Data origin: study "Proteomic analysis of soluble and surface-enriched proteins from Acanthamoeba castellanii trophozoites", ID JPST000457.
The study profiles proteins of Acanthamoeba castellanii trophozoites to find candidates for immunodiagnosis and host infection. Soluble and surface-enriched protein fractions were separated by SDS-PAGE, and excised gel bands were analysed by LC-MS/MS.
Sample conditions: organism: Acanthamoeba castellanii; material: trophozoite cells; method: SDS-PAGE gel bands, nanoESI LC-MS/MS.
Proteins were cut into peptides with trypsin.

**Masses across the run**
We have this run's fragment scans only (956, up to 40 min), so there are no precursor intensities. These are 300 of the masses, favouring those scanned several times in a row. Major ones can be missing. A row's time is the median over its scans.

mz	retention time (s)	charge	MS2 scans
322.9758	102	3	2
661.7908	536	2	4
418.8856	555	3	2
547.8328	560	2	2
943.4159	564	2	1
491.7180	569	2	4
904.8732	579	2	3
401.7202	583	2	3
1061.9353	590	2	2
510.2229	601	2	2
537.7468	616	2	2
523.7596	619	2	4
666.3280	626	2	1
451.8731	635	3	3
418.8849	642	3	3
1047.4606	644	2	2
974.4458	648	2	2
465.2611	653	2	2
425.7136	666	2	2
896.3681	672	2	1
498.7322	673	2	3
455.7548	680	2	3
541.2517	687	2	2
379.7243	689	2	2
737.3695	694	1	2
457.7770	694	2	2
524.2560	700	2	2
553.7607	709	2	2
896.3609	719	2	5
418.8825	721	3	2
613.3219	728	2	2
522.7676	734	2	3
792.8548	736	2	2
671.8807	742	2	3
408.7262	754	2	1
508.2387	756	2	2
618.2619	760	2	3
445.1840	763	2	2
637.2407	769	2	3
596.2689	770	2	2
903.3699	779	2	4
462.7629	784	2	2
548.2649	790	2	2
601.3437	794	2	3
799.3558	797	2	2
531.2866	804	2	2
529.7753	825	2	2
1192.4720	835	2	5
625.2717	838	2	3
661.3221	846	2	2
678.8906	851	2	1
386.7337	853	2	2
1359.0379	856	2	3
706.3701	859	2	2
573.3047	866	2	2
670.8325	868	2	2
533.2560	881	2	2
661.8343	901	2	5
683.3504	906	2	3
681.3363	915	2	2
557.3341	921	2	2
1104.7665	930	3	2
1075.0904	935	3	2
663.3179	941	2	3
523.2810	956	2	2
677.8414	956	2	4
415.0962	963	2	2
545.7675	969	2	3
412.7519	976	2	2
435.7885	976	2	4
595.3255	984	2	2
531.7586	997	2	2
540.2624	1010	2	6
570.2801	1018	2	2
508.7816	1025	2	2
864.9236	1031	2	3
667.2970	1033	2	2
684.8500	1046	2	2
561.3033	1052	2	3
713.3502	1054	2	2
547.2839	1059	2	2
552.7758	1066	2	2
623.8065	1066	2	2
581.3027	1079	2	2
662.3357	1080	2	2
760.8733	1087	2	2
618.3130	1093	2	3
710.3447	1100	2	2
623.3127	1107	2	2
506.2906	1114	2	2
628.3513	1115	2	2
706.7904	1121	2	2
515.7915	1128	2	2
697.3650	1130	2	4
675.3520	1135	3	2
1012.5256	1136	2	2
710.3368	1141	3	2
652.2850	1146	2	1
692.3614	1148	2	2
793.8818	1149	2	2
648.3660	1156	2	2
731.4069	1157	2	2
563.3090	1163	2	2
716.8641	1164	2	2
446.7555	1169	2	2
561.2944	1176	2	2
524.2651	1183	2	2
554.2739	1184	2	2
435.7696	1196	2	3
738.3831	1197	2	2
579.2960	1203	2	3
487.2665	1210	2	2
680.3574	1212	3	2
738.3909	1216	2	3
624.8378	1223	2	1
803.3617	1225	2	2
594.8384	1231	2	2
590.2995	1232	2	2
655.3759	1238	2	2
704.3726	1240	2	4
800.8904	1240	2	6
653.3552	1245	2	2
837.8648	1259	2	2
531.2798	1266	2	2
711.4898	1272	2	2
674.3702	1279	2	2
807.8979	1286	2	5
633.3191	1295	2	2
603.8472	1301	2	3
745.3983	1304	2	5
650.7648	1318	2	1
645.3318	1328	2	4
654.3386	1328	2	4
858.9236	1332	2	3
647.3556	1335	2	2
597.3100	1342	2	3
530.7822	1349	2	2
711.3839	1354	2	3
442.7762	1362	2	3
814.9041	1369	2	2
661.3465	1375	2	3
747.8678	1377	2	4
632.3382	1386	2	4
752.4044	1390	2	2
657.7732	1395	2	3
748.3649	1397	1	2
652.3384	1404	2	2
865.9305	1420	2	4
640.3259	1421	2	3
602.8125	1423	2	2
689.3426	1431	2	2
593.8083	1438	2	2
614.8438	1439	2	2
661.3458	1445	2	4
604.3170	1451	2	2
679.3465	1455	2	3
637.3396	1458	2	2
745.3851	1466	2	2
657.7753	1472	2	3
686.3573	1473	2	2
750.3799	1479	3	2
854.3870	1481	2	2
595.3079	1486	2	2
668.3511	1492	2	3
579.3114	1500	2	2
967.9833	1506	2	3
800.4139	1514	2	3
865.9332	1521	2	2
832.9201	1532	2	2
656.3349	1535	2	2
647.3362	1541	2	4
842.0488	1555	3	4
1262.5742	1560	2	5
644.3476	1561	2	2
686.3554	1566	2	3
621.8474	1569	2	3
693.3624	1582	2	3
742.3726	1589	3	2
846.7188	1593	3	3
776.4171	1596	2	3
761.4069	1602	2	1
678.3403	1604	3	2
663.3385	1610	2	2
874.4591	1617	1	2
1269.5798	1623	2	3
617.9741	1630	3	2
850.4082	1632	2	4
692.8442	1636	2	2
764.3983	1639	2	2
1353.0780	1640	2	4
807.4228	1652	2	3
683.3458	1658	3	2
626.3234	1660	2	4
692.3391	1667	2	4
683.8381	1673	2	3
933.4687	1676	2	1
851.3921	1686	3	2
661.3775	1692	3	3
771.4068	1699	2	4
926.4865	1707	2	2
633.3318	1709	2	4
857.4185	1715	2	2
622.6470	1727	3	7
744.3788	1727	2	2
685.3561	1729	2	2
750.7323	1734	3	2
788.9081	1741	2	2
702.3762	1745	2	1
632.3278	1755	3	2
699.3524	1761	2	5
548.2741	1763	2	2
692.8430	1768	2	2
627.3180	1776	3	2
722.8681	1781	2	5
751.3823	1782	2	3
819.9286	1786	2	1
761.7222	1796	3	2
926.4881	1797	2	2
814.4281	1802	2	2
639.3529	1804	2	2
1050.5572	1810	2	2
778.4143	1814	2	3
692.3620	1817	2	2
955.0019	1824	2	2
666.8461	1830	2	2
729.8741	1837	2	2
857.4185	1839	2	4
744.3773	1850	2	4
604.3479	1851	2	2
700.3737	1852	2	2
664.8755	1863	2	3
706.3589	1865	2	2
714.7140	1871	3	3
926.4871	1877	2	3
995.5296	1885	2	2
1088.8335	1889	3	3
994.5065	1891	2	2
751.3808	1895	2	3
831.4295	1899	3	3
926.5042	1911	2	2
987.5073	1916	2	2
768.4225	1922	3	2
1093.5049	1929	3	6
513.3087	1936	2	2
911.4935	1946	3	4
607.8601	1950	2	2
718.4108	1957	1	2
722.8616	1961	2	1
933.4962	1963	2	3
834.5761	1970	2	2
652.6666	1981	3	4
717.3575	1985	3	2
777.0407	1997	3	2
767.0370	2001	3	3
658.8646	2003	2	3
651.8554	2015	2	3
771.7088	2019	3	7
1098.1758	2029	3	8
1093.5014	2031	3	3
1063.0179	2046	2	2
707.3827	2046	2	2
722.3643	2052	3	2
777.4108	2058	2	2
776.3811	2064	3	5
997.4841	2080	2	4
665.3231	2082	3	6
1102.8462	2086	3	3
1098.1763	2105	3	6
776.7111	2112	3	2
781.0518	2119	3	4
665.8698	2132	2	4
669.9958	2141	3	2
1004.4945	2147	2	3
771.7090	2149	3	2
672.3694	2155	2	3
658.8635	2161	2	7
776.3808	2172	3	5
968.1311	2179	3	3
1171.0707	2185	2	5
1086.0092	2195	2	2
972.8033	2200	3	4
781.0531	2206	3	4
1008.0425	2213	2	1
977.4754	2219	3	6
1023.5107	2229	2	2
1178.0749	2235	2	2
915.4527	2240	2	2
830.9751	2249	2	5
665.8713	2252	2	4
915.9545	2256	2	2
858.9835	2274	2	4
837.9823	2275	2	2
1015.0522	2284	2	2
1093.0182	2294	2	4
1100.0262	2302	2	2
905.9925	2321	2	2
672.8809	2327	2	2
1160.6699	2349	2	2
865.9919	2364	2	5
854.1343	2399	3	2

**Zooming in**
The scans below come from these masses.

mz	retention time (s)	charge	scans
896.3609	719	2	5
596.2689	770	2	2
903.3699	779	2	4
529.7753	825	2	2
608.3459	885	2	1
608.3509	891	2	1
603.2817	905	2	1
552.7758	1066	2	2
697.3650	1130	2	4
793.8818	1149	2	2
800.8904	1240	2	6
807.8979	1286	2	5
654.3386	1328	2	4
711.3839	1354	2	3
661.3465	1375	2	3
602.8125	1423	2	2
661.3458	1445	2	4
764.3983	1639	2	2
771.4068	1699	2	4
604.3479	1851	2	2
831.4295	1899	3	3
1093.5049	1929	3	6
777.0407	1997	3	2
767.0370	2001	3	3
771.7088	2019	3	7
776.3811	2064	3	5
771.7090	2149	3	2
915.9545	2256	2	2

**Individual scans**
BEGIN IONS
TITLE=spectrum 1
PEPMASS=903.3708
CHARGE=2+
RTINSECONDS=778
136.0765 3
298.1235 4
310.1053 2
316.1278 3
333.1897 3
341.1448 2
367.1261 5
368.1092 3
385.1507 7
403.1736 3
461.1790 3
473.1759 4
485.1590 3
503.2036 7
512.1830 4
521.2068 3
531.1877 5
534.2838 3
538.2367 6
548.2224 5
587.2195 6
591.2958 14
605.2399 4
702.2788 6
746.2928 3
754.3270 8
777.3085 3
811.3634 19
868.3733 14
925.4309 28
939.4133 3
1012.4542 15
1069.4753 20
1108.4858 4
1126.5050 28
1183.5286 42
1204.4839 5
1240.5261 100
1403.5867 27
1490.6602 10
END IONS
Sequences that fit:
1) GGSGGSYGGGGSGGGYGGGSGSR[Methyl]	toss-up
Peak annotations: immonium Y at 136.0765, b5 at 316.1278, y3 at 333.1897, b6-H2O at 385.1507, b7-H2O at 548.2224, y7 at 591.2958, b8-H2O at 605.2399, y9 at 811.3634, y11 at 925.4309, y12 at 1012.4542, y13 at 1069.4753, y14-H2O at 1108.4858, y14 at 1126.5050, y15 at 1183.5286, y16 at 1240.5261, y17 at 1403.5867, y18 at 1490.6602

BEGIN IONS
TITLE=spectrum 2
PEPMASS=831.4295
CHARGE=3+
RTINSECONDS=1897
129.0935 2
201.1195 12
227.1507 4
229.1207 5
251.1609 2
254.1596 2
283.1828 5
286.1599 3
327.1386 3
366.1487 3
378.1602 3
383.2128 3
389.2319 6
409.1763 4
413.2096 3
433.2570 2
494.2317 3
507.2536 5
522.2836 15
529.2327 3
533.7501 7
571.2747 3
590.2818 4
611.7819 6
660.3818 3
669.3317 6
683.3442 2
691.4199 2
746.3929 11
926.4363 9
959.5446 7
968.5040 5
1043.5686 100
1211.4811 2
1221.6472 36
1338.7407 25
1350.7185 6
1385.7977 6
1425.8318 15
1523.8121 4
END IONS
Sequences that fit:
1) DIGPGVYDIHSPVVPTVDEIVE[Methyl]K	long shot
2) DIGPGVYDIHSPVVPTVDE[Methyl]IVEK	long shot
Peak annotations, assuming the first: a2 at 201.1195, b2 at 229.1207, y3 at 389.2319, y9++ at 522.2836, y6 at 746.3929, y17-H2O++ at 968.5040, y9 at 1043.5686, y12 at 1338.7407

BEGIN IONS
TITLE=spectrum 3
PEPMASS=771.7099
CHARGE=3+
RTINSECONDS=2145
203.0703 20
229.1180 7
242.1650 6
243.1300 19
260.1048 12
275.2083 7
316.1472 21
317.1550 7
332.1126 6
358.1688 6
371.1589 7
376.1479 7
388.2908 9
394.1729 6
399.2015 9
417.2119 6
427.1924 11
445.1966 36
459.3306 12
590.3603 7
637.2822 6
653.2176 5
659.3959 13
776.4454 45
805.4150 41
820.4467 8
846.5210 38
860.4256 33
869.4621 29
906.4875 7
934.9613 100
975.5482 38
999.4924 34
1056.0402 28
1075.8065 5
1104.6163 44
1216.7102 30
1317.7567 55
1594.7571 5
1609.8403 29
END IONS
Sequences that fit:
1) SDLEMQYETLQEE[Methyl]LMALKK	likely
2) SDLEMQYETLQE[Methyl]ELMALKK	long shot
Peak annotations, assuming the first: internal-DL at 229.1180, internal-MQ at 260.1048, y2 at 275.2083, b3 at 316.1472, y3 at 388.2908, b4 at 445.1966, y4 at 459.3306, y5 at 590.3603, y13++ at 805.4150, y7 at 846.5210, y14++ at 869.4621, y15++ at 934.9613, y8 at 975.5482, y16++ at 999.4924, y17++ at 1056.0402, y10 at 1216.7102, y11 at 1317.7567, y13 at 1609.8403

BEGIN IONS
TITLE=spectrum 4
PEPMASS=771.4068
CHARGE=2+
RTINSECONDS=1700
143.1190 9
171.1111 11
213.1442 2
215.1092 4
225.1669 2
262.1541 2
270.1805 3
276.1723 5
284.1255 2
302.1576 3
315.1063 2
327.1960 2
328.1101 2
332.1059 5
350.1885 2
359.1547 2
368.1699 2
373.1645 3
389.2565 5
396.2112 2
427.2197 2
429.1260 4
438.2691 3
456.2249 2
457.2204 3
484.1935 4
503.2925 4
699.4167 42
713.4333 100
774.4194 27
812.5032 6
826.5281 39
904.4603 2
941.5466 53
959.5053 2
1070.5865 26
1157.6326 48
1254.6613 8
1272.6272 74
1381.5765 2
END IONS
Sequences that fit:
1) GIVDSEDLPLNISR[Methyl]	very likely
Peak annotations: a2 at 143.1190, b2 at 171.1111, b3 at 270.1805, y3 at 389.2565, internal-LPLN at 438.2691, y4 at 503.2925, y6 at 713.4333, y7 at 826.5281, y8 at 941.5466, y9 at 1070.5865, y10 at 1157.6326, y11 at 1272.6272

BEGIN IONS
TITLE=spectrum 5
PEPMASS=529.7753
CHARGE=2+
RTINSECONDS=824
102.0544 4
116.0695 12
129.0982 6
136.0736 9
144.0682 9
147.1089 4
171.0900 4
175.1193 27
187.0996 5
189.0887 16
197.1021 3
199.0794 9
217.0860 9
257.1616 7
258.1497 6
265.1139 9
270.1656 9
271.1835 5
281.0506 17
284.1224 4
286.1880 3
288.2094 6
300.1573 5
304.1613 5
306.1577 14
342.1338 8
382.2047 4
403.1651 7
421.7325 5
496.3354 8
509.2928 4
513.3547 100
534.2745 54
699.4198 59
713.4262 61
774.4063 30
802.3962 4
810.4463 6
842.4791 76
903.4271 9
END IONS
Sequences that fit:
1) DTE[Methyl]GEPLKR	very likely
Peak annotations: immonium E at 102.0544, y1 at 175.1193, a2 at 189.0887, b2 at 217.0860, y2-NH3 at 286.1880, b3-H2O at 342.1338, y4-NH3 at 496.3354, y4 at 513.3547, y6 at 699.4198, y7 at 842.4791

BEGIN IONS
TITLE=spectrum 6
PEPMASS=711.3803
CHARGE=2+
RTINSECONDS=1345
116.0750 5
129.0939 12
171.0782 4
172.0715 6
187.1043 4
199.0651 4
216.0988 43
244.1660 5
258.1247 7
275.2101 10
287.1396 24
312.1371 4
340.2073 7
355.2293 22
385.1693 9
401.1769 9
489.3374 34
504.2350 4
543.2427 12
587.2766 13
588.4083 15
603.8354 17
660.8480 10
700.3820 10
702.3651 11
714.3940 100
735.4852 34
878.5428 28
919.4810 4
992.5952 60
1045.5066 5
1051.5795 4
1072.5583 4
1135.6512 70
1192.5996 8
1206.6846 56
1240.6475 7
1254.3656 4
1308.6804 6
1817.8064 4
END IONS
Sequences that fit:
1) TNAE[Methyl]NE[Methyl]FVTIKK	very likely
Peak annotations: b2 at 216.0988, y2 at 275.2101, b3 at 287.1396, y4 at 489.3374, y5 at 588.4083, y10++ at 603.8354, y6 at 735.4852, y7 at 878.5428, y8 at 992.5952, y9 at 1135.6512, y10 at 1206.6846

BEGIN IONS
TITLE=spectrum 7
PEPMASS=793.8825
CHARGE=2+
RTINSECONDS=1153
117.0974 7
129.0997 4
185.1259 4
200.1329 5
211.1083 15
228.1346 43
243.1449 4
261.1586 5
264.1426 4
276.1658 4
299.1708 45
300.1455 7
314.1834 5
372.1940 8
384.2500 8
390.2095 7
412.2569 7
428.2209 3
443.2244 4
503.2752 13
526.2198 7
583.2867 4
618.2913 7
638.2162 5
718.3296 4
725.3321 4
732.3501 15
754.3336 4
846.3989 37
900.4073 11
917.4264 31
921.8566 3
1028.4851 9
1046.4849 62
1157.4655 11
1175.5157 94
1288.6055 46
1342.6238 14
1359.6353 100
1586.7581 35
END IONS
Sequences that fit:
1) VQALEEANNDLENK	near certain
Peak annotations: b2-NH3 at 211.1083, b2 at 228.1346, y2-H2O at 243.1449, y2 at 261.1586, b3 at 299.1708, y3-H2O at 372.1940, b4 at 412.2569, y4 at 503.2752, y6 at 732.3501, y7 at 846.3989, y8-NH3 at 900.4073, y8 at 917.4264, y9 at 1046.4849, y10 at 1175.5157, y11 at 1288.6055, y12-NH3 at 1342.6238, y12 at 1359.6353, precursor at 1586.7581

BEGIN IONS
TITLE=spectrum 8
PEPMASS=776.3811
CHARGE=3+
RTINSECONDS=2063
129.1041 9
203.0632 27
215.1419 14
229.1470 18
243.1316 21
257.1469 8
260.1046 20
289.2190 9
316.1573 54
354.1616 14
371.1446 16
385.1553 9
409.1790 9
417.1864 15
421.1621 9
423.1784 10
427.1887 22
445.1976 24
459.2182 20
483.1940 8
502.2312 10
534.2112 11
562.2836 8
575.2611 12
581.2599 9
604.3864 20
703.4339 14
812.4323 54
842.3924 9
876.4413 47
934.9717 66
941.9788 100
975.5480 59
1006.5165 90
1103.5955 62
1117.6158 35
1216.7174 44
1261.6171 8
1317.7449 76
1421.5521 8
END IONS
Sequences that fit:
1) SDLEMQYE[Methyl]TLQEELMALK[Methyl]K	likely
Peak annotations: b2 at 203.0632, internal-LE at 243.1316, internal-MQ at 260.1046, y2 at 289.2190, b4-H2O at 427.1887, b4 at 445.1976, internal-LEMQ at 502.2312, y5 at 604.3864, y13++ at 812.4323, y15++ at 941.9788, y8 at 975.5480, y16++ at 1006.5165, y9 at 1103.5955, y10 at 1216.7174, y11 at 1317.7449

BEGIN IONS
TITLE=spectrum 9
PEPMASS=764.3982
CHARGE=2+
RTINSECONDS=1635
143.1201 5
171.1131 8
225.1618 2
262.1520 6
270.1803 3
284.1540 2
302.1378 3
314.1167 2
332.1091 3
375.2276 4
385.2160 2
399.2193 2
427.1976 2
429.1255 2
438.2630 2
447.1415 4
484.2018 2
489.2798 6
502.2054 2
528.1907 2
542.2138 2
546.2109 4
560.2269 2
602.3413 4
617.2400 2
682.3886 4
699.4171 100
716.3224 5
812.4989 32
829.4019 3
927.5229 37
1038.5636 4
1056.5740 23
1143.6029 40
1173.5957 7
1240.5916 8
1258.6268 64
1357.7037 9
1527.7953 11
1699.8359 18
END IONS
Relative to scan 4, this peptide measures about 14.02 Da lighter. Shared peaks include scan 4's b2 and b3. Moved by the same mass: scan 4's y4 to 489.2798, y6 to 699.4171, y7 to 812.4989, y8 to 927.5229, y9 to 1056.5740.
Sequences that fit:
1) GIVDSEDLPLNISR	near certain
Peak annotations: a2 at 143.1201, b2 at 171.1131, y2 at 262.1520, b3 at 270.1803, internal-VDS at 302.1378, internal-DSE at 332.1091, y4 at 489.2798, y6-NH3 at 682.3886, y6 at 699.4171, b7 at 716.3224, y7 at 812.4989, b8 at 829.4019, y8 at 927.5229, y9-H2O at 1038.5636, y9 at 1056.5740, y10 at 1143.6029, y11 at 1258.6268, y12 at 1357.7037, precursor at 1527.7953

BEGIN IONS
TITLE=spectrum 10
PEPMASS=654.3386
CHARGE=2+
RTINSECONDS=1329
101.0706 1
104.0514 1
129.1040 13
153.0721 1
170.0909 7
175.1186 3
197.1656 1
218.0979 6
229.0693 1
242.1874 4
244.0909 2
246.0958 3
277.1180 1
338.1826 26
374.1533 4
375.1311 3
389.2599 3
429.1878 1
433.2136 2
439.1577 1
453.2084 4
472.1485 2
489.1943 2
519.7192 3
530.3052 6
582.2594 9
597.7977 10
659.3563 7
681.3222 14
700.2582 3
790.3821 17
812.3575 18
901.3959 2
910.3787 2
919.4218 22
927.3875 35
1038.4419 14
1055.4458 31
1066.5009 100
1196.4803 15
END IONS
Sequences that fit:
1) IKFEMEQNLR	near certain
Peak annotations: immonium Q at 101.0706, immonium M at 104.0514, y1 at 175.1186, b2 at 242.1874, internal-FE at 277.1180, b3 at 389.2599, y4 at 530.3052, y9++ at 597.7977, y5 at 659.3563, y6 at 790.3821, y7 at 919.4218, y8 at 1066.5009

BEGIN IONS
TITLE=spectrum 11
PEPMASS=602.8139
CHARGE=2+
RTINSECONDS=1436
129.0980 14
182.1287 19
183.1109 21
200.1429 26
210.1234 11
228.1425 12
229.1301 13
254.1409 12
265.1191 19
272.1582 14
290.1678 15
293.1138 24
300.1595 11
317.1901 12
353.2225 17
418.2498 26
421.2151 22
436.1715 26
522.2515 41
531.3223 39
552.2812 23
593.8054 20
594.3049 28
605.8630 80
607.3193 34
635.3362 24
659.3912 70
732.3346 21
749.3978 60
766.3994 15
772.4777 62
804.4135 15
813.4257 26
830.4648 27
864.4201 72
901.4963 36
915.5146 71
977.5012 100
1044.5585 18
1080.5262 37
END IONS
Sequences that fit:
1) QVLDNLTME[Methyl]K	very likely
Peak annotations: a2 at 200.1429, b2-H2O at 210.1234, y2-H2O at 272.1582, y2 at 290.1678, y3 at 421.2151, y4 at 522.2515, b5-H2O at 552.2812, precursor-H2O++ at 593.8054, precursor-NH3++ at 594.3049, y5 at 635.3362, y6 at 749.3978, b7-H2O at 766.3994, y7 at 864.4201, y8 at 977.5012

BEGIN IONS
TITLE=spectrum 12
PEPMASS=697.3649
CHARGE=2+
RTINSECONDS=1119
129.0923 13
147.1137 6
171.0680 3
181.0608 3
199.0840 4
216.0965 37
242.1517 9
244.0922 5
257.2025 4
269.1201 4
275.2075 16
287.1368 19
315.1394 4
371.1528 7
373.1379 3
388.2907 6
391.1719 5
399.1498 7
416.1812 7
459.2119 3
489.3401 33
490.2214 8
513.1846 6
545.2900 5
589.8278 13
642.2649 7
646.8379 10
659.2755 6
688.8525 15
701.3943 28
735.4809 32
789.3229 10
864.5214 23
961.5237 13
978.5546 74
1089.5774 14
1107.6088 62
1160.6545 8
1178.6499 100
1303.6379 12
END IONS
Relative to scan 6, this peptide measures about 28.03 Da lighter. Shared peaks include scan 6's b2, b3, y2, y4 and y6. Shifted by that mass, divided by the ion's charge: that scan's y9 to 1107.6088, y10 to 1178.6499, y10++ to 589.8278.
Sequences that fit:
1) TNAENEFVTIKK	near certain
Peak annotations: y1 at 147.1137, b2 at 216.0965, internal-EN at 244.0922, b3-H2O at 269.1201, y2 at 275.2075, b3 at 287.1368, internal-ENE at 373.1379, y3 at 388.2907, b4-NH3 at 399.1498, b4 at 416.1812, y4 at 489.3401, y10++ at 589.8278, y11++ at 646.8379, b6 at 659.2755, precursor-NH3++ at 688.8525, y6 at 735.4809, y7 at 864.5214, y8-NH3 at 961.5237, y8 at 978.5546, y9-H2O at 1089.5774, y9 at 1107.6088, y10 at 1178.6499

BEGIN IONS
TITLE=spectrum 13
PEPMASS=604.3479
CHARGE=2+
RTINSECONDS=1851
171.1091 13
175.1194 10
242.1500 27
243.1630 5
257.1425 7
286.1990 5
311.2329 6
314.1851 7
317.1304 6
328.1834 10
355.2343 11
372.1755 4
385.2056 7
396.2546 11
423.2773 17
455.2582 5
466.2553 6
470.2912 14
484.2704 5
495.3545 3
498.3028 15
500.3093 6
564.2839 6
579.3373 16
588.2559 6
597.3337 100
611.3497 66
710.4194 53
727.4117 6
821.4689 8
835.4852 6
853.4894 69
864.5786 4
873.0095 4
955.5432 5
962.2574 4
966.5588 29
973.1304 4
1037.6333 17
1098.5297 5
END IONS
Sequences that fit: no confident match

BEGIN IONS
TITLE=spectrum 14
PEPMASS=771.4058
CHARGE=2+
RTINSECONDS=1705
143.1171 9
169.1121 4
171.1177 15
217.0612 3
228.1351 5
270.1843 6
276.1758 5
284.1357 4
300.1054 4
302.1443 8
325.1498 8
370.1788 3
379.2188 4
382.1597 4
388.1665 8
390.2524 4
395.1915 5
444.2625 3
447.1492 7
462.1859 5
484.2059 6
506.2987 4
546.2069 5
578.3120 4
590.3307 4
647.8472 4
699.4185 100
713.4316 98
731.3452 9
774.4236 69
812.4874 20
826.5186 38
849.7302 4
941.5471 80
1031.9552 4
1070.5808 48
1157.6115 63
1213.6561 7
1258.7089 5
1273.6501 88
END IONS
Sequences that fit:
1) GIVDSED[Methyl]LPLNISR	long shot
2) GIVDSEDLPLNISR[Methyl]	long shot
Peak annotations, assuming the first: a2 at 143.1171, internal-LN at 228.1351, b3 at 270.1843, y6 at 699.4185, y7 at 812.4874, y8 at 941.5471, y9 at 1070.5808, y10 at 1157.6115

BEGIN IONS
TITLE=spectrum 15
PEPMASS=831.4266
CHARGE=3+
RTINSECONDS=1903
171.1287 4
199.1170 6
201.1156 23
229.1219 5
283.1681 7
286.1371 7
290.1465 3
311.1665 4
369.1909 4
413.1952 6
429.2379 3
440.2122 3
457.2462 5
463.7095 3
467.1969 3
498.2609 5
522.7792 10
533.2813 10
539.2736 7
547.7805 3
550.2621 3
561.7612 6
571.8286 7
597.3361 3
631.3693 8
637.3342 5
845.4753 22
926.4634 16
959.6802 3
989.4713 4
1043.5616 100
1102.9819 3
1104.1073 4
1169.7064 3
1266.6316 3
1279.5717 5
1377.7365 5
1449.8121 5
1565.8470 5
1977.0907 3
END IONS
Sequences that fit:
1) DIGPGVYDIHSPVVPTVDE[Methyl]IVEK	long shot
2) DIGPGVYDIHSPVVPTVDEIVE[Methyl]K	long shot
Peak annotations, assuming the first: b2 at 229.1219, b3 at 286.1371, b5 at 440.2122, b6 at 539.2736, y10++ at 571.8286, y5 at 631.3693, y7 at 845.4753, y9 at 1043.5616

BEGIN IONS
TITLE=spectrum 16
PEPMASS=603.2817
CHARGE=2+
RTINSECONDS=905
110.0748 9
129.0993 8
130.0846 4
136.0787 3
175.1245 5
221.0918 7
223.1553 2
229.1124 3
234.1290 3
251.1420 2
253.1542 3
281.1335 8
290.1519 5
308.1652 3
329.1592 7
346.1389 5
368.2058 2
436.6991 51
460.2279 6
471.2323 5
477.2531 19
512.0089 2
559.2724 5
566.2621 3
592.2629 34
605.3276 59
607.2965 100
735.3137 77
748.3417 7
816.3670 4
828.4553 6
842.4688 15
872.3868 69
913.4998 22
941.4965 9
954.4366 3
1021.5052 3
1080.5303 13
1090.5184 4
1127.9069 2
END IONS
Sequences that fit:
1) YGIHE[Methyl]DSTNR	very likely
Peak annotations: b2 at 221.0918, y7++ at 436.6991, b4 at 471.2323, y5 at 592.2629, y6 at 735.3137, b7 at 816.3670, y7 at 872.3868

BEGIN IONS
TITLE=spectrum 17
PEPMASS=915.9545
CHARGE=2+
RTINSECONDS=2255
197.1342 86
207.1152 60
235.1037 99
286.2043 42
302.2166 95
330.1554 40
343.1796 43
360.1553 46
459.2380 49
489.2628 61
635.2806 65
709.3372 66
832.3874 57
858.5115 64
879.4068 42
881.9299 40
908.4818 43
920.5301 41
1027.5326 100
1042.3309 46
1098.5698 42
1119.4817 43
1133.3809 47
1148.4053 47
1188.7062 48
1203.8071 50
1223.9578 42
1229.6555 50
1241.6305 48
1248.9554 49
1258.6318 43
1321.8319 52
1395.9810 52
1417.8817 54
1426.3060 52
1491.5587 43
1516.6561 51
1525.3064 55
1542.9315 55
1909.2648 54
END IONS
Sequences that fit: unassigned

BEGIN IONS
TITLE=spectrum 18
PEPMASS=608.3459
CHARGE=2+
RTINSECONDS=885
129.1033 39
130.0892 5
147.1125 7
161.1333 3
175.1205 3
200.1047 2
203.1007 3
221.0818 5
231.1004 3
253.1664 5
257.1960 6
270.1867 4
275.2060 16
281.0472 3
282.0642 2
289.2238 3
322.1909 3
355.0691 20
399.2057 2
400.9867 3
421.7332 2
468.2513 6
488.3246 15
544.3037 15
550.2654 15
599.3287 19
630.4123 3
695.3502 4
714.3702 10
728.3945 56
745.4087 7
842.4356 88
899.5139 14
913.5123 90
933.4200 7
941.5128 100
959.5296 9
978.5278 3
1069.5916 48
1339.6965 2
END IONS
Sequences that fit: unidentified

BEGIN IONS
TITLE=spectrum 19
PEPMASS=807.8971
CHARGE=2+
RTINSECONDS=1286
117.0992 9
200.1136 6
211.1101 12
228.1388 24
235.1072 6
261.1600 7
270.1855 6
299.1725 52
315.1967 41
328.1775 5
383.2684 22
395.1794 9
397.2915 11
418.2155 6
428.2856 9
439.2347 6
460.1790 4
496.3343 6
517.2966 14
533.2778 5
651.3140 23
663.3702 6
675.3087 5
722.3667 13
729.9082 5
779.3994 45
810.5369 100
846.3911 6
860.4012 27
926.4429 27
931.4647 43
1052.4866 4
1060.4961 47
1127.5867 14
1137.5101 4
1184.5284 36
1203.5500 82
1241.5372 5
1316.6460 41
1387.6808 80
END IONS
Relative to scan 7, this peptide measures about 28.03 Da heavier. Recurring here: that scan's b2, b3 and y2. Moved by the same mass: that scan's y10 to 1203.5500, y11 to 1316.6460, y12 to 1387.6808.
Sequences that fit:
1) VQALE[Methyl]EANNDLE[Methyl]NK	very likely
Peak annotations: b2-NH3 at 211.1101, b2 at 228.1388, y2 at 261.1600, b3 at 299.1725, y4 at 517.2966, y7 at 860.4012, y8 at 931.4647, y9 at 1060.4961, y10 at 1203.5500, y11 at 1316.6460, y12 at 1387.6808

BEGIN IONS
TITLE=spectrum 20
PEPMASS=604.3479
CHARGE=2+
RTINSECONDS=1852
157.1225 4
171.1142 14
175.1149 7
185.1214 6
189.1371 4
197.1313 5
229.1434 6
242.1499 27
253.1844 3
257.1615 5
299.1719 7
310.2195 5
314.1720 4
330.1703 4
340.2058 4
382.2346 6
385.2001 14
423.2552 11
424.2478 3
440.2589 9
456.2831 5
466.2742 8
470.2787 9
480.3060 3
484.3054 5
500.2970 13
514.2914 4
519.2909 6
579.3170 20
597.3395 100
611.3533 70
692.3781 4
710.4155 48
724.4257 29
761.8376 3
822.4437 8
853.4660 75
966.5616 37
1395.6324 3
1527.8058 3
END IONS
Sequences that fit:
1) GLALE[Methyl]IPPLDR	likely
2) GLALEIPPLD[Methyl]R	long shot
Peak annotations, assuming the first: b2 at 171.1142, b3 at 242.1499, y5++ at 299.1719, y5-H2O at 579.3170, y5 at 597.3395, y6 at 710.4155, y7 at 853.4660, y8 at 966.5616

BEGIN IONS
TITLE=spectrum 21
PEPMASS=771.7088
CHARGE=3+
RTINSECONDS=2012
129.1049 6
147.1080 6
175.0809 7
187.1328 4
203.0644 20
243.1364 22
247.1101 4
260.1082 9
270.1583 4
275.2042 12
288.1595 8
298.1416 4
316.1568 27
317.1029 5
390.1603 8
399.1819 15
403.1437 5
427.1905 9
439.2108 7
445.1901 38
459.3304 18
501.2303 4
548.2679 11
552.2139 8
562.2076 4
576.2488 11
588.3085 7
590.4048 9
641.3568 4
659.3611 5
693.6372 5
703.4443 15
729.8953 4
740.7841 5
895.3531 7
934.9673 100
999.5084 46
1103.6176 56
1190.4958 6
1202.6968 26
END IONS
Sequences that fit:
1) SDLEMQYETLQE[Methyl]ELMALKK	long shot
2) SDLEMQYETLQEE[Methyl]LMALKK	long shot
Peak annotations, assuming the first: b2 at 203.0644, y2 at 275.2042, a3 at 288.1595, b3-H2O at 298.1416, b4-H2O at 427.1905, b4 at 445.1901, y4 at 459.3304, y11++ at 659.3611, y6 at 703.4443, y15++ at 934.9673, y16++ at 999.5084, y9 at 1103.6176

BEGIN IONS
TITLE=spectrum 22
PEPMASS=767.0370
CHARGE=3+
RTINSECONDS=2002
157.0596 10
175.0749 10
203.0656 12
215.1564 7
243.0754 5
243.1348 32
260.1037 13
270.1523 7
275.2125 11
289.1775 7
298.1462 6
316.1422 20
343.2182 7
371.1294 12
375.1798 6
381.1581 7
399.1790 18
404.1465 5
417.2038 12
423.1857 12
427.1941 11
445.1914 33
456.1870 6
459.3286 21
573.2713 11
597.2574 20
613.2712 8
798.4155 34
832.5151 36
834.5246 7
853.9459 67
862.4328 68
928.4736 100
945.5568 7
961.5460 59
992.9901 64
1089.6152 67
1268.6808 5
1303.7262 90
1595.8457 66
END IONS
Sequences that fit:
1) SDLEMQYETLQEELMALKK	very likely
Peak annotations: b2 at 203.0656, internal-LE at 243.1348, internal-MQ at 260.1037, y2 at 275.2125, b4 at 445.1914, y4 at 459.3286, y13++ at 798.4155, y14-NH3++ at 853.9459, y8 at 961.5460, y9 at 1089.6152, y11 at 1303.7262, y13 at 1595.8457

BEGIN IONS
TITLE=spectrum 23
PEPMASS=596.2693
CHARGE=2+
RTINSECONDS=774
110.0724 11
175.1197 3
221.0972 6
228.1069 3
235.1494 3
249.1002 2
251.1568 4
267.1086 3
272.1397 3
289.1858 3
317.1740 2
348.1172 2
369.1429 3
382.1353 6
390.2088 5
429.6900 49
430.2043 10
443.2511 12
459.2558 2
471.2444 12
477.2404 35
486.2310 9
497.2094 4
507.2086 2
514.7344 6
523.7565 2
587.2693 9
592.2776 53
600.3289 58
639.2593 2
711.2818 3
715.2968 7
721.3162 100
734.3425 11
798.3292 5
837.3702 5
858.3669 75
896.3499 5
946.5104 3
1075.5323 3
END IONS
Compared with scan 16, this peptide measures about 14.02 Da lighter. Recurring here: scan 16's b4 and y5. Moved by the same mass, divided by the ion's charge: that scan's y7 to 858.3669, y7++ to 429.6900.
Sequences that fit:
1) YGIHEDSTNR	near certain
Peak annotations: immonium H at 110.0724, y1 at 175.1197, internal-HE-H2O at 249.1002, internal-HE at 267.1086, y2-NH3 at 272.1397, internal-HED at 382.1353, y3 at 390.2088, y7++ at 429.6900, b4 at 471.2444, y4 at 477.2404, y8++ at 486.2310, y9++ at 514.7344, precursor-H2O++ at 587.2693, y5 at 592.2776, b6 at 715.2968, y6 at 721.3162, y7 at 858.3669

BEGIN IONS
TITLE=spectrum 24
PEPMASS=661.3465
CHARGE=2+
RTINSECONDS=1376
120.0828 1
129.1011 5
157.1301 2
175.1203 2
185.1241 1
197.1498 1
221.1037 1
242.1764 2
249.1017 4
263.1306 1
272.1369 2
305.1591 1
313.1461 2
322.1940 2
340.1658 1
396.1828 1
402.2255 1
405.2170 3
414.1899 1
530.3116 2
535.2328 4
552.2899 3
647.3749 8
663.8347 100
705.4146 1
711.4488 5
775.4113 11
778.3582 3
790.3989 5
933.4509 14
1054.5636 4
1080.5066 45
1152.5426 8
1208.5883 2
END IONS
Against scan 10, this peptide measures about 14.02 Da heavier. Recurring here: that scan's y1, y4 and y6. Moved by the same mass: that scan's y7 to 933.4509, y8 to 1080.5066.
Sequences that fit:
1) IKFE[Methyl]MEQNLR	very likely
Peak annotations: immonium F at 120.0828, y1 at 175.1203, y4 at 530.3116, y6 at 790.3989, y7 at 933.4509, y8 at 1080.5066, y9 at 1208.5883

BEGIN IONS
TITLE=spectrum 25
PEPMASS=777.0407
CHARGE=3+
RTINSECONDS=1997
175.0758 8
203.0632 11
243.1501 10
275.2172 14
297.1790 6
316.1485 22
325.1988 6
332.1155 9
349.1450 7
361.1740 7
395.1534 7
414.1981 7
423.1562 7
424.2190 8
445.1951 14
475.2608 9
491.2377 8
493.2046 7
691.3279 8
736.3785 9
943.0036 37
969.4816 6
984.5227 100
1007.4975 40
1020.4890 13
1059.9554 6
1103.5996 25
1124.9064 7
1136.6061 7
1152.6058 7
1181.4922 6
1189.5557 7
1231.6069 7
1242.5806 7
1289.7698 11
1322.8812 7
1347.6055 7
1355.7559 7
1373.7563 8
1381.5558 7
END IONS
Sequences that fit: no peptide assigned

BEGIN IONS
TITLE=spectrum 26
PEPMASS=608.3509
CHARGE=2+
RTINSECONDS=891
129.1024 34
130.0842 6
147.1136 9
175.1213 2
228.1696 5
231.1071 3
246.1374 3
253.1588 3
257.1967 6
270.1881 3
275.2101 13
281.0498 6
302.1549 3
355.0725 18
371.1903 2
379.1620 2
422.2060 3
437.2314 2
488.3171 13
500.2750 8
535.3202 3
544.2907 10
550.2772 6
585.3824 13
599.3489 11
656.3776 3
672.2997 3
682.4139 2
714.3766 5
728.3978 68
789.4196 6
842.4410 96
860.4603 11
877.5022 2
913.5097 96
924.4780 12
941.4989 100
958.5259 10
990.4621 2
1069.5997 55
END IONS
Sequences that fit: not identified

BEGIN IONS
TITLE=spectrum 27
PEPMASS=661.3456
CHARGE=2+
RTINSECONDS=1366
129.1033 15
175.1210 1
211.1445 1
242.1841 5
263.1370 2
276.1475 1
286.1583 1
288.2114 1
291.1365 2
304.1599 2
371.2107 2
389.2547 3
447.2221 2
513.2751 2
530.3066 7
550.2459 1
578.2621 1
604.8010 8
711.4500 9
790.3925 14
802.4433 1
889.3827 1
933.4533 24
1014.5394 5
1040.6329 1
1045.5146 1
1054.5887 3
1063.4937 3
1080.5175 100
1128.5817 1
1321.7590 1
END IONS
Same precursor as scan 24 and at about the same time. Recurring here: that scan's y1, y4, y6, y7 and y8.
Sequences that fit:
1) IKFE[Methyl]MEQNLR	very likely
Peak annotations: y1 at 175.1210, b2 at 242.1841, internal-FE[Methyl] at 291.1365, b3 at 389.2547, y4-NH3 at 513.2751, y4 at 530.3066, y9++ at 604.8010, y6 at 790.3925, y7 at 933.4533, y8-NH3 at 1063.4937, y8 at 1080.5175

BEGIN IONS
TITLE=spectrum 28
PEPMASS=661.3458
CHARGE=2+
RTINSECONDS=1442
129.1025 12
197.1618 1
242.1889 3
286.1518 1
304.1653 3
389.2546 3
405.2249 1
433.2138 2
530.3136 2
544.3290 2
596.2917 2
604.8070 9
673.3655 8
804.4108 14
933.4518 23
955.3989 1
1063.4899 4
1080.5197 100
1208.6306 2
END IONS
The same precursor as scan 27. A modification may sit on another residue here, which would move the fragments between the two sites. The peaks in common include scan 27's b2, b3, y4, y7, y8 and y9++.
Sequences that fit:
1) IKFEME[Methyl]QNLR	likely
2) IKFEMEQNLR[Methyl]	long shot
Peak annotations, assuming the first: b2 at 242.1889, b3 at 389.2546, y4 at 530.3136, y9-NH3++ at 596.2917, y9++ at 604.8070, y5 at 673.3655, y6 at 804.4108, y7 at 933.4518, y8-NH3 at 1063.4899, y8 at 1080.5197, y9 at 1208.6306

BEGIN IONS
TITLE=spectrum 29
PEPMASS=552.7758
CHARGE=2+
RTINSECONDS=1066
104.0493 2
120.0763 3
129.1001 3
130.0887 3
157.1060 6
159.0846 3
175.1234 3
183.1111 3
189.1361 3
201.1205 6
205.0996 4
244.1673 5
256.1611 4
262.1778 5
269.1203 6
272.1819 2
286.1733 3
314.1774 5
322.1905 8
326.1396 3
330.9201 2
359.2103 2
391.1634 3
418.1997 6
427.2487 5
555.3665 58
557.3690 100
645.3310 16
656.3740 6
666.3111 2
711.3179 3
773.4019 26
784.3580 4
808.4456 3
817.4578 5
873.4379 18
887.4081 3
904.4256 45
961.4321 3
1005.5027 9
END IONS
Sequences that fit:
1) VTMQNLND[Methyl]R	likely
2) VTMQNLNDR[Methyl]	long shot
Peak annotations, assuming the first: immonium M at 104.0493, y1-H2O at 157.1060, b2-H2O at 183.1111, b2 at 201.1205, y3 at 418.1997, y5 at 645.3310, y6 at 773.4019, b7-NH3 at 784.3580, y7-NH3 at 887.4081, y7 at 904.4256

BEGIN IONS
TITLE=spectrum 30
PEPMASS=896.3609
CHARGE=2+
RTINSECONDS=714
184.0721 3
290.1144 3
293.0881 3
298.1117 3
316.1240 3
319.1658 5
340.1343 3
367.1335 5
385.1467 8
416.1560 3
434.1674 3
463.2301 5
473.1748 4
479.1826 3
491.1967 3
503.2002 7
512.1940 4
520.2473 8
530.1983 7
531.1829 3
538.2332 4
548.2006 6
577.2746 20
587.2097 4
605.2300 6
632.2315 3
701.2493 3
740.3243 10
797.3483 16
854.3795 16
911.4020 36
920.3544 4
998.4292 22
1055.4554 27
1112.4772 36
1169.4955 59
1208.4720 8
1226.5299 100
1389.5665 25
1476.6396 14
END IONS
Sequences that fit:
1) GGSGGSYGGGGSGGGYGGGSGSR	near certain
Peak annotations: b3-H2O at 184.0721, b5-H2O at 298.1117, b5 at 316.1240, b6-H2O at 385.1467, y5 at 463.2301, y12-NH3++ at 491.1967, y6 at 520.2473, b7-H2O at 548.2006, y7 at 577.2746, b8-H2O at 605.2300, y8 at 740.3243, y9 at 797.3483, y10 at 854.3795, y11 at 911.4020, b13-H2O at 920.3544, y12 at 998.4292, y13 at 1055.4554, y14 at 1112.4772, y15 at 1169.4955, y16 at 1226.5299, y17 at 1389.5665

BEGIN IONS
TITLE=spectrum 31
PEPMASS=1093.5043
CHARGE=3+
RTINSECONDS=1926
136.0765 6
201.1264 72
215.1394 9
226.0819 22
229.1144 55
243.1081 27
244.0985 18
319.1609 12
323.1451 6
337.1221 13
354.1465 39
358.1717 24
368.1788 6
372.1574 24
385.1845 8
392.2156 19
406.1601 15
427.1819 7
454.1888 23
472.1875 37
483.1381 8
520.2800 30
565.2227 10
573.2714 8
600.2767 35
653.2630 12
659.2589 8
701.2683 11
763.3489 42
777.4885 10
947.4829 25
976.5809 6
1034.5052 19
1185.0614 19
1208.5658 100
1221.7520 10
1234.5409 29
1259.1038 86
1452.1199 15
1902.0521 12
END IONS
Sequences that fit:
1) DIENQYETQITQIEHEVSSSGQE[Methyl]VQSSAK	long shot
Peak annotations: immonium Y at 136.0765, a2 at 201.1264, internal-IT at 215.1394, b2 at 229.1144, internal-NQ at 243.1081, y4 at 392.2156, b4-H2O at 454.1888, y5 at 520.2800, y9 at 947.4829, y10 at 1034.5052, y22-H2O++ at 1185.0614, y12 at 1208.5658, b10 at 1234.5409

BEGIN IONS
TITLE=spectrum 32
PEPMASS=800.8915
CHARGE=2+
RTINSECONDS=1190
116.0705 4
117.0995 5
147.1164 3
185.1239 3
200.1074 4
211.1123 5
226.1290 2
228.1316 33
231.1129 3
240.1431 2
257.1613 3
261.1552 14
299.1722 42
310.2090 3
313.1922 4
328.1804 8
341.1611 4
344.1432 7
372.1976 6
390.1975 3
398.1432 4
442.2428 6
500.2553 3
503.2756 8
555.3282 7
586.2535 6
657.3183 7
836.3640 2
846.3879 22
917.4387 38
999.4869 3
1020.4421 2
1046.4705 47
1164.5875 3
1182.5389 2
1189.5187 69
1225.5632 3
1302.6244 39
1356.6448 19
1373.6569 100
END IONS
Compared with scan 19, the neutral mass is about 14.01 Da lighter. The peaks in common include scan 19's b2, b3 and y2. Moved by the same mass: that scan's y4 to 503.2756, y7 to 846.3879, y8 to 917.4387, y9 to 1046.4705, y10 to 1189.5187.
Sequences that fit:
1) VQALE[Methyl]EANNDLENK	very likely
Peak annotations: b2 at 228.1316, y2 at 261.1552, b3 at 299.1722, internal-E[Methyl]EA at 344.1432, y3 at 390.1975, y4 at 503.2756, y10-H2O++ at 586.2535, y7 at 846.3879, y8 at 917.4387, y9 at 1046.4705, y10 at 1189.5187, y11 at 1302.6244, y12-NH3 at 1356.6448, y12 at 1373.6569

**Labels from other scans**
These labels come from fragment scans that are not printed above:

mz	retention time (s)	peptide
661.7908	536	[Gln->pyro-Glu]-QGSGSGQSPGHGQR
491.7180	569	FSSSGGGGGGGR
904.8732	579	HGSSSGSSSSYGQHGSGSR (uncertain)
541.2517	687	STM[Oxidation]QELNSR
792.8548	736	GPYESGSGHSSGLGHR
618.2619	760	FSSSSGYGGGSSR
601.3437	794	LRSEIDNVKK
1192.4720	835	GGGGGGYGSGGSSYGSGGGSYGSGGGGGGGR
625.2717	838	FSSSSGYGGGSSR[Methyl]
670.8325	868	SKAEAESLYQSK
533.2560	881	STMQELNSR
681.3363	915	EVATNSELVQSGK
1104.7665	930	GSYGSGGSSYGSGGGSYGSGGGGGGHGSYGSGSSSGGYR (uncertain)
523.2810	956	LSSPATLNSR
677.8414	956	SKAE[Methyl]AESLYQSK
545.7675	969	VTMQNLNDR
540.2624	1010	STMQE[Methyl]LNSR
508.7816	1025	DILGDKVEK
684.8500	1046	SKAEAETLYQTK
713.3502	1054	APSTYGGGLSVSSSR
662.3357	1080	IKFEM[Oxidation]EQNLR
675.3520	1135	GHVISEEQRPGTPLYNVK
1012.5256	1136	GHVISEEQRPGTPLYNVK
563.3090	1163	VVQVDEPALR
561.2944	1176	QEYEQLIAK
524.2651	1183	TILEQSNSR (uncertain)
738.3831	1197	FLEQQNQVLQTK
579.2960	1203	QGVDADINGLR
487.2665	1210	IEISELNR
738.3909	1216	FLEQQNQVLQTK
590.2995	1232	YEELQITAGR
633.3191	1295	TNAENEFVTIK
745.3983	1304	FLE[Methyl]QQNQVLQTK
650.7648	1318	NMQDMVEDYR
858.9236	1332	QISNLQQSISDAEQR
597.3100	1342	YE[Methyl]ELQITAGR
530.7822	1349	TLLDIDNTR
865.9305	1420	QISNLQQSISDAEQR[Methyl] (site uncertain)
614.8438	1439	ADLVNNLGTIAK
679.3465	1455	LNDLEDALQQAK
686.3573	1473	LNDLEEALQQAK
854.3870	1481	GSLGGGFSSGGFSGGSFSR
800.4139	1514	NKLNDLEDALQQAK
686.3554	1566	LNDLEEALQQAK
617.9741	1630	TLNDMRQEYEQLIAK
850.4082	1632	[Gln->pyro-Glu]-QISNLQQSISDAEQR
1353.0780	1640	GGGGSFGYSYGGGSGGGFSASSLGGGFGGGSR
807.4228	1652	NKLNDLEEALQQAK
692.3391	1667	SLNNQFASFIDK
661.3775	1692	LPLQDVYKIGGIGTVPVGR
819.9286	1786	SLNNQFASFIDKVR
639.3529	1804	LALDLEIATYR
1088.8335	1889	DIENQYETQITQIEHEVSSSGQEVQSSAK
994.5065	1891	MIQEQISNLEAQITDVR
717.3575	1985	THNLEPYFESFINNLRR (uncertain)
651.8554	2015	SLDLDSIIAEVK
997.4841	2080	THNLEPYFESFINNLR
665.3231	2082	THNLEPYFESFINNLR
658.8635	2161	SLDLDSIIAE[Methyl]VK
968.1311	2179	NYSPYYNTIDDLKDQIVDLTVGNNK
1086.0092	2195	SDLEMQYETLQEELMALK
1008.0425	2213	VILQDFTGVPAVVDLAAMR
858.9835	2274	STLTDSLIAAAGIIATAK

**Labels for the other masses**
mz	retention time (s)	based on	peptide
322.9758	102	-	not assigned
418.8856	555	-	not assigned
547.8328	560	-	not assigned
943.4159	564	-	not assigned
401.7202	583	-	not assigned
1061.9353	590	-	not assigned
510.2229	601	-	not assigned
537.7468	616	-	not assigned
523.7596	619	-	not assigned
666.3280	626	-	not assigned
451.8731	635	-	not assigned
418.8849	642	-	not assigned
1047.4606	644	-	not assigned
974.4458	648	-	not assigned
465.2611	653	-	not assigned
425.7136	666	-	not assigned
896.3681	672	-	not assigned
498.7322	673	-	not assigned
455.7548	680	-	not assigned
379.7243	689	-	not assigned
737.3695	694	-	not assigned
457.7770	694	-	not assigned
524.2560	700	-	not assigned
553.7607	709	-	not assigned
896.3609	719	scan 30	GGSGGSYGGGGSGGGYGGGSGSR
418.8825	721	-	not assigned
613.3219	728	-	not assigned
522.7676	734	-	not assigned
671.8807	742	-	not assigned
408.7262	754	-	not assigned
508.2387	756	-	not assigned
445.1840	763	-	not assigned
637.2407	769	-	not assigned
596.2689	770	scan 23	YGIHEDSTNR
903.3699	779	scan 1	GGSGGSYGGGGSGGGYGGGSGSR[Methyl] (only a guess)
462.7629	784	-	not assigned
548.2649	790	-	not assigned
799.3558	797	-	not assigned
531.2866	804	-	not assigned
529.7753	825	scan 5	DTE[Methyl]GEPLKR
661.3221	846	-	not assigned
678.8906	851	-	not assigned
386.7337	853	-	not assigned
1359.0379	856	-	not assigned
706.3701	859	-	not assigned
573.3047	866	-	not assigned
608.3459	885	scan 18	not assigned
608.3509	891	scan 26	not assigned
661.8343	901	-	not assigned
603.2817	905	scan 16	YGIHE[Methyl]DSTNR
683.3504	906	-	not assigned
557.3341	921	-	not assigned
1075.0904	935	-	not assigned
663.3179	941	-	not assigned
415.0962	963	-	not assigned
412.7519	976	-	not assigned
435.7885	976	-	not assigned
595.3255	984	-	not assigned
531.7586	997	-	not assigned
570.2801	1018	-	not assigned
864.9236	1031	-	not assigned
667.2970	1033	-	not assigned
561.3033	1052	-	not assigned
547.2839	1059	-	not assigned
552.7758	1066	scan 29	VTMQNLND[Methyl]R (site uncertain)
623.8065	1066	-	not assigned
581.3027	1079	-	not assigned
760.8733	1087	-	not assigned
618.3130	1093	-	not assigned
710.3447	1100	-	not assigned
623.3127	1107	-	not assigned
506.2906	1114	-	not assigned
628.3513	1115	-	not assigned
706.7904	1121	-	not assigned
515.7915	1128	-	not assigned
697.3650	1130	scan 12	TNAENEFVTIKK
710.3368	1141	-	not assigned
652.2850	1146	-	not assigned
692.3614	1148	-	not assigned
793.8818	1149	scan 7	VQALEEANNDLENK
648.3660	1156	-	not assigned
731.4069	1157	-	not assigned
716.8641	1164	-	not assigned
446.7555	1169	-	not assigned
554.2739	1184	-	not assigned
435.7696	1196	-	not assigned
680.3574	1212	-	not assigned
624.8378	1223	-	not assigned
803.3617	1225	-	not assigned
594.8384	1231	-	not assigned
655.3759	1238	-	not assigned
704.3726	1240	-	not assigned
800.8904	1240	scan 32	VQALE[Methyl]EANNDLENK
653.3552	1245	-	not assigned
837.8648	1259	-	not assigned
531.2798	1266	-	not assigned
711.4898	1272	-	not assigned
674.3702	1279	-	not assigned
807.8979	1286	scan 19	VQALE[Methyl]EANNDLE[Methyl]NK
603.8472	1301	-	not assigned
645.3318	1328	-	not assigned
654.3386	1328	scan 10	IKFEMEQNLR
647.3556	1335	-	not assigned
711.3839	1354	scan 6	TNAE[Methyl]NE[Methyl]FVTIKK
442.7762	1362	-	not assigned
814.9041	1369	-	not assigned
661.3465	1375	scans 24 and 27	IKFE[Methyl]MEQNLR
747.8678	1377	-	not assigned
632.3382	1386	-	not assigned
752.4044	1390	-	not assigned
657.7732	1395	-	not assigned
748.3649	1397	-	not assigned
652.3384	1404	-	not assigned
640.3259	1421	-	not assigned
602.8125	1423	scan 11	QVLDNLTME[Methyl]K
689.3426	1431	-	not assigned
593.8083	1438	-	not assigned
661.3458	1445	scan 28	IKFEME[Methyl]QNLR (site uncertain)
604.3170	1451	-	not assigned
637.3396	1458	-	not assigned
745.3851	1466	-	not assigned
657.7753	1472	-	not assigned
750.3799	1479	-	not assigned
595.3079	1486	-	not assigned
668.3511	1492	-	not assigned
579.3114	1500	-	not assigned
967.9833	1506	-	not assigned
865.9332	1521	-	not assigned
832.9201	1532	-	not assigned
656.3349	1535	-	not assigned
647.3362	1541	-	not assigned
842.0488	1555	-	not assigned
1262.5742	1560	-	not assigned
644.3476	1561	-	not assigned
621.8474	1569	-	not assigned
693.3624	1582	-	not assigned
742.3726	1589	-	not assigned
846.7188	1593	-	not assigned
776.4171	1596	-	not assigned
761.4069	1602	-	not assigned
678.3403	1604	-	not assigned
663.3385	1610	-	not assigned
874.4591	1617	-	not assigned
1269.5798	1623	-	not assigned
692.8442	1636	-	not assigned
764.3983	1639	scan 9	GIVDSEDLPLNISR
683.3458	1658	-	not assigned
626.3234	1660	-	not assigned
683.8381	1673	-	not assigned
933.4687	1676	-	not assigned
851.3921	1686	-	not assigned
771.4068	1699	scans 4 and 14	GIVDSEDLPLNISR[Methyl]
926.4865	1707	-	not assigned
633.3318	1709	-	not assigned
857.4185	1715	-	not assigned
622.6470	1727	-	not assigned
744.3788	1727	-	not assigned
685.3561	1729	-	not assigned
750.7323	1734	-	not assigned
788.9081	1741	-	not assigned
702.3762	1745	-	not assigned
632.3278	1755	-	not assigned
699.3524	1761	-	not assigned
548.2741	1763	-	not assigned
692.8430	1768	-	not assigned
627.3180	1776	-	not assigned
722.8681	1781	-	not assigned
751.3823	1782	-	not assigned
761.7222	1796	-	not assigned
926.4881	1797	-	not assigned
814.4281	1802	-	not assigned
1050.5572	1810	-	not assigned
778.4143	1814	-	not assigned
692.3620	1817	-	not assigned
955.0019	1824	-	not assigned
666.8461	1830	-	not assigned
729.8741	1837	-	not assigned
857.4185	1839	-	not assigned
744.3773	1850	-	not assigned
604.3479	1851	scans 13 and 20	GLALE[Methyl]IPPLDR (site uncertain)
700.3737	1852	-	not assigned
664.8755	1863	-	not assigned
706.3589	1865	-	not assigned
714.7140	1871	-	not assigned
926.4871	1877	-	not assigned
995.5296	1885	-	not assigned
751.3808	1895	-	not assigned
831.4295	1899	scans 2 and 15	DIGPGVYDIHSPVVPTVDEIVE[Methyl]K (only a guess)
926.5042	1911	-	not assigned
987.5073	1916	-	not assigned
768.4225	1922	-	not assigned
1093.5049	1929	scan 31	DIENQYETQITQIEHEVSSSGQE[Methyl]VQSSAK (only a guess)
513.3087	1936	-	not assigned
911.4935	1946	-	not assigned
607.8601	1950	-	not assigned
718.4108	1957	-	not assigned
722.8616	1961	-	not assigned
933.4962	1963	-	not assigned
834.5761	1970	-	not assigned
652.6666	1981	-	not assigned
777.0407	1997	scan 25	not assigned
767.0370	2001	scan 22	SDLEMQYETLQEELMALKK
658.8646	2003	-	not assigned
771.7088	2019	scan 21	SDLEMQYETLQE[Methyl]ELMALKK (only a guess)
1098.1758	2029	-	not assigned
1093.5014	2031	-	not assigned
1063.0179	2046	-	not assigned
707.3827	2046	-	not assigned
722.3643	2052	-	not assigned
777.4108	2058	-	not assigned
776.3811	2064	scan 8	SDLEMQYE[Methyl]TLQEELMALK[Methyl]K (uncertain)
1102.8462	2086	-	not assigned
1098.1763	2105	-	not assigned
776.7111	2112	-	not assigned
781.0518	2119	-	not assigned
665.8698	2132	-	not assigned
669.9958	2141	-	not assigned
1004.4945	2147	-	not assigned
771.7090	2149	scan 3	SDLEMQYETLQEE[Methyl]LMALKK (site uncertain)
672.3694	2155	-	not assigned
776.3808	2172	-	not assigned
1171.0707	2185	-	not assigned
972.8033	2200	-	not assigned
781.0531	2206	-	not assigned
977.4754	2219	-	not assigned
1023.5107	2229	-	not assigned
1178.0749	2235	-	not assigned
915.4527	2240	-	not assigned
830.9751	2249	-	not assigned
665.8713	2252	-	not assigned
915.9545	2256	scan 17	not assigned
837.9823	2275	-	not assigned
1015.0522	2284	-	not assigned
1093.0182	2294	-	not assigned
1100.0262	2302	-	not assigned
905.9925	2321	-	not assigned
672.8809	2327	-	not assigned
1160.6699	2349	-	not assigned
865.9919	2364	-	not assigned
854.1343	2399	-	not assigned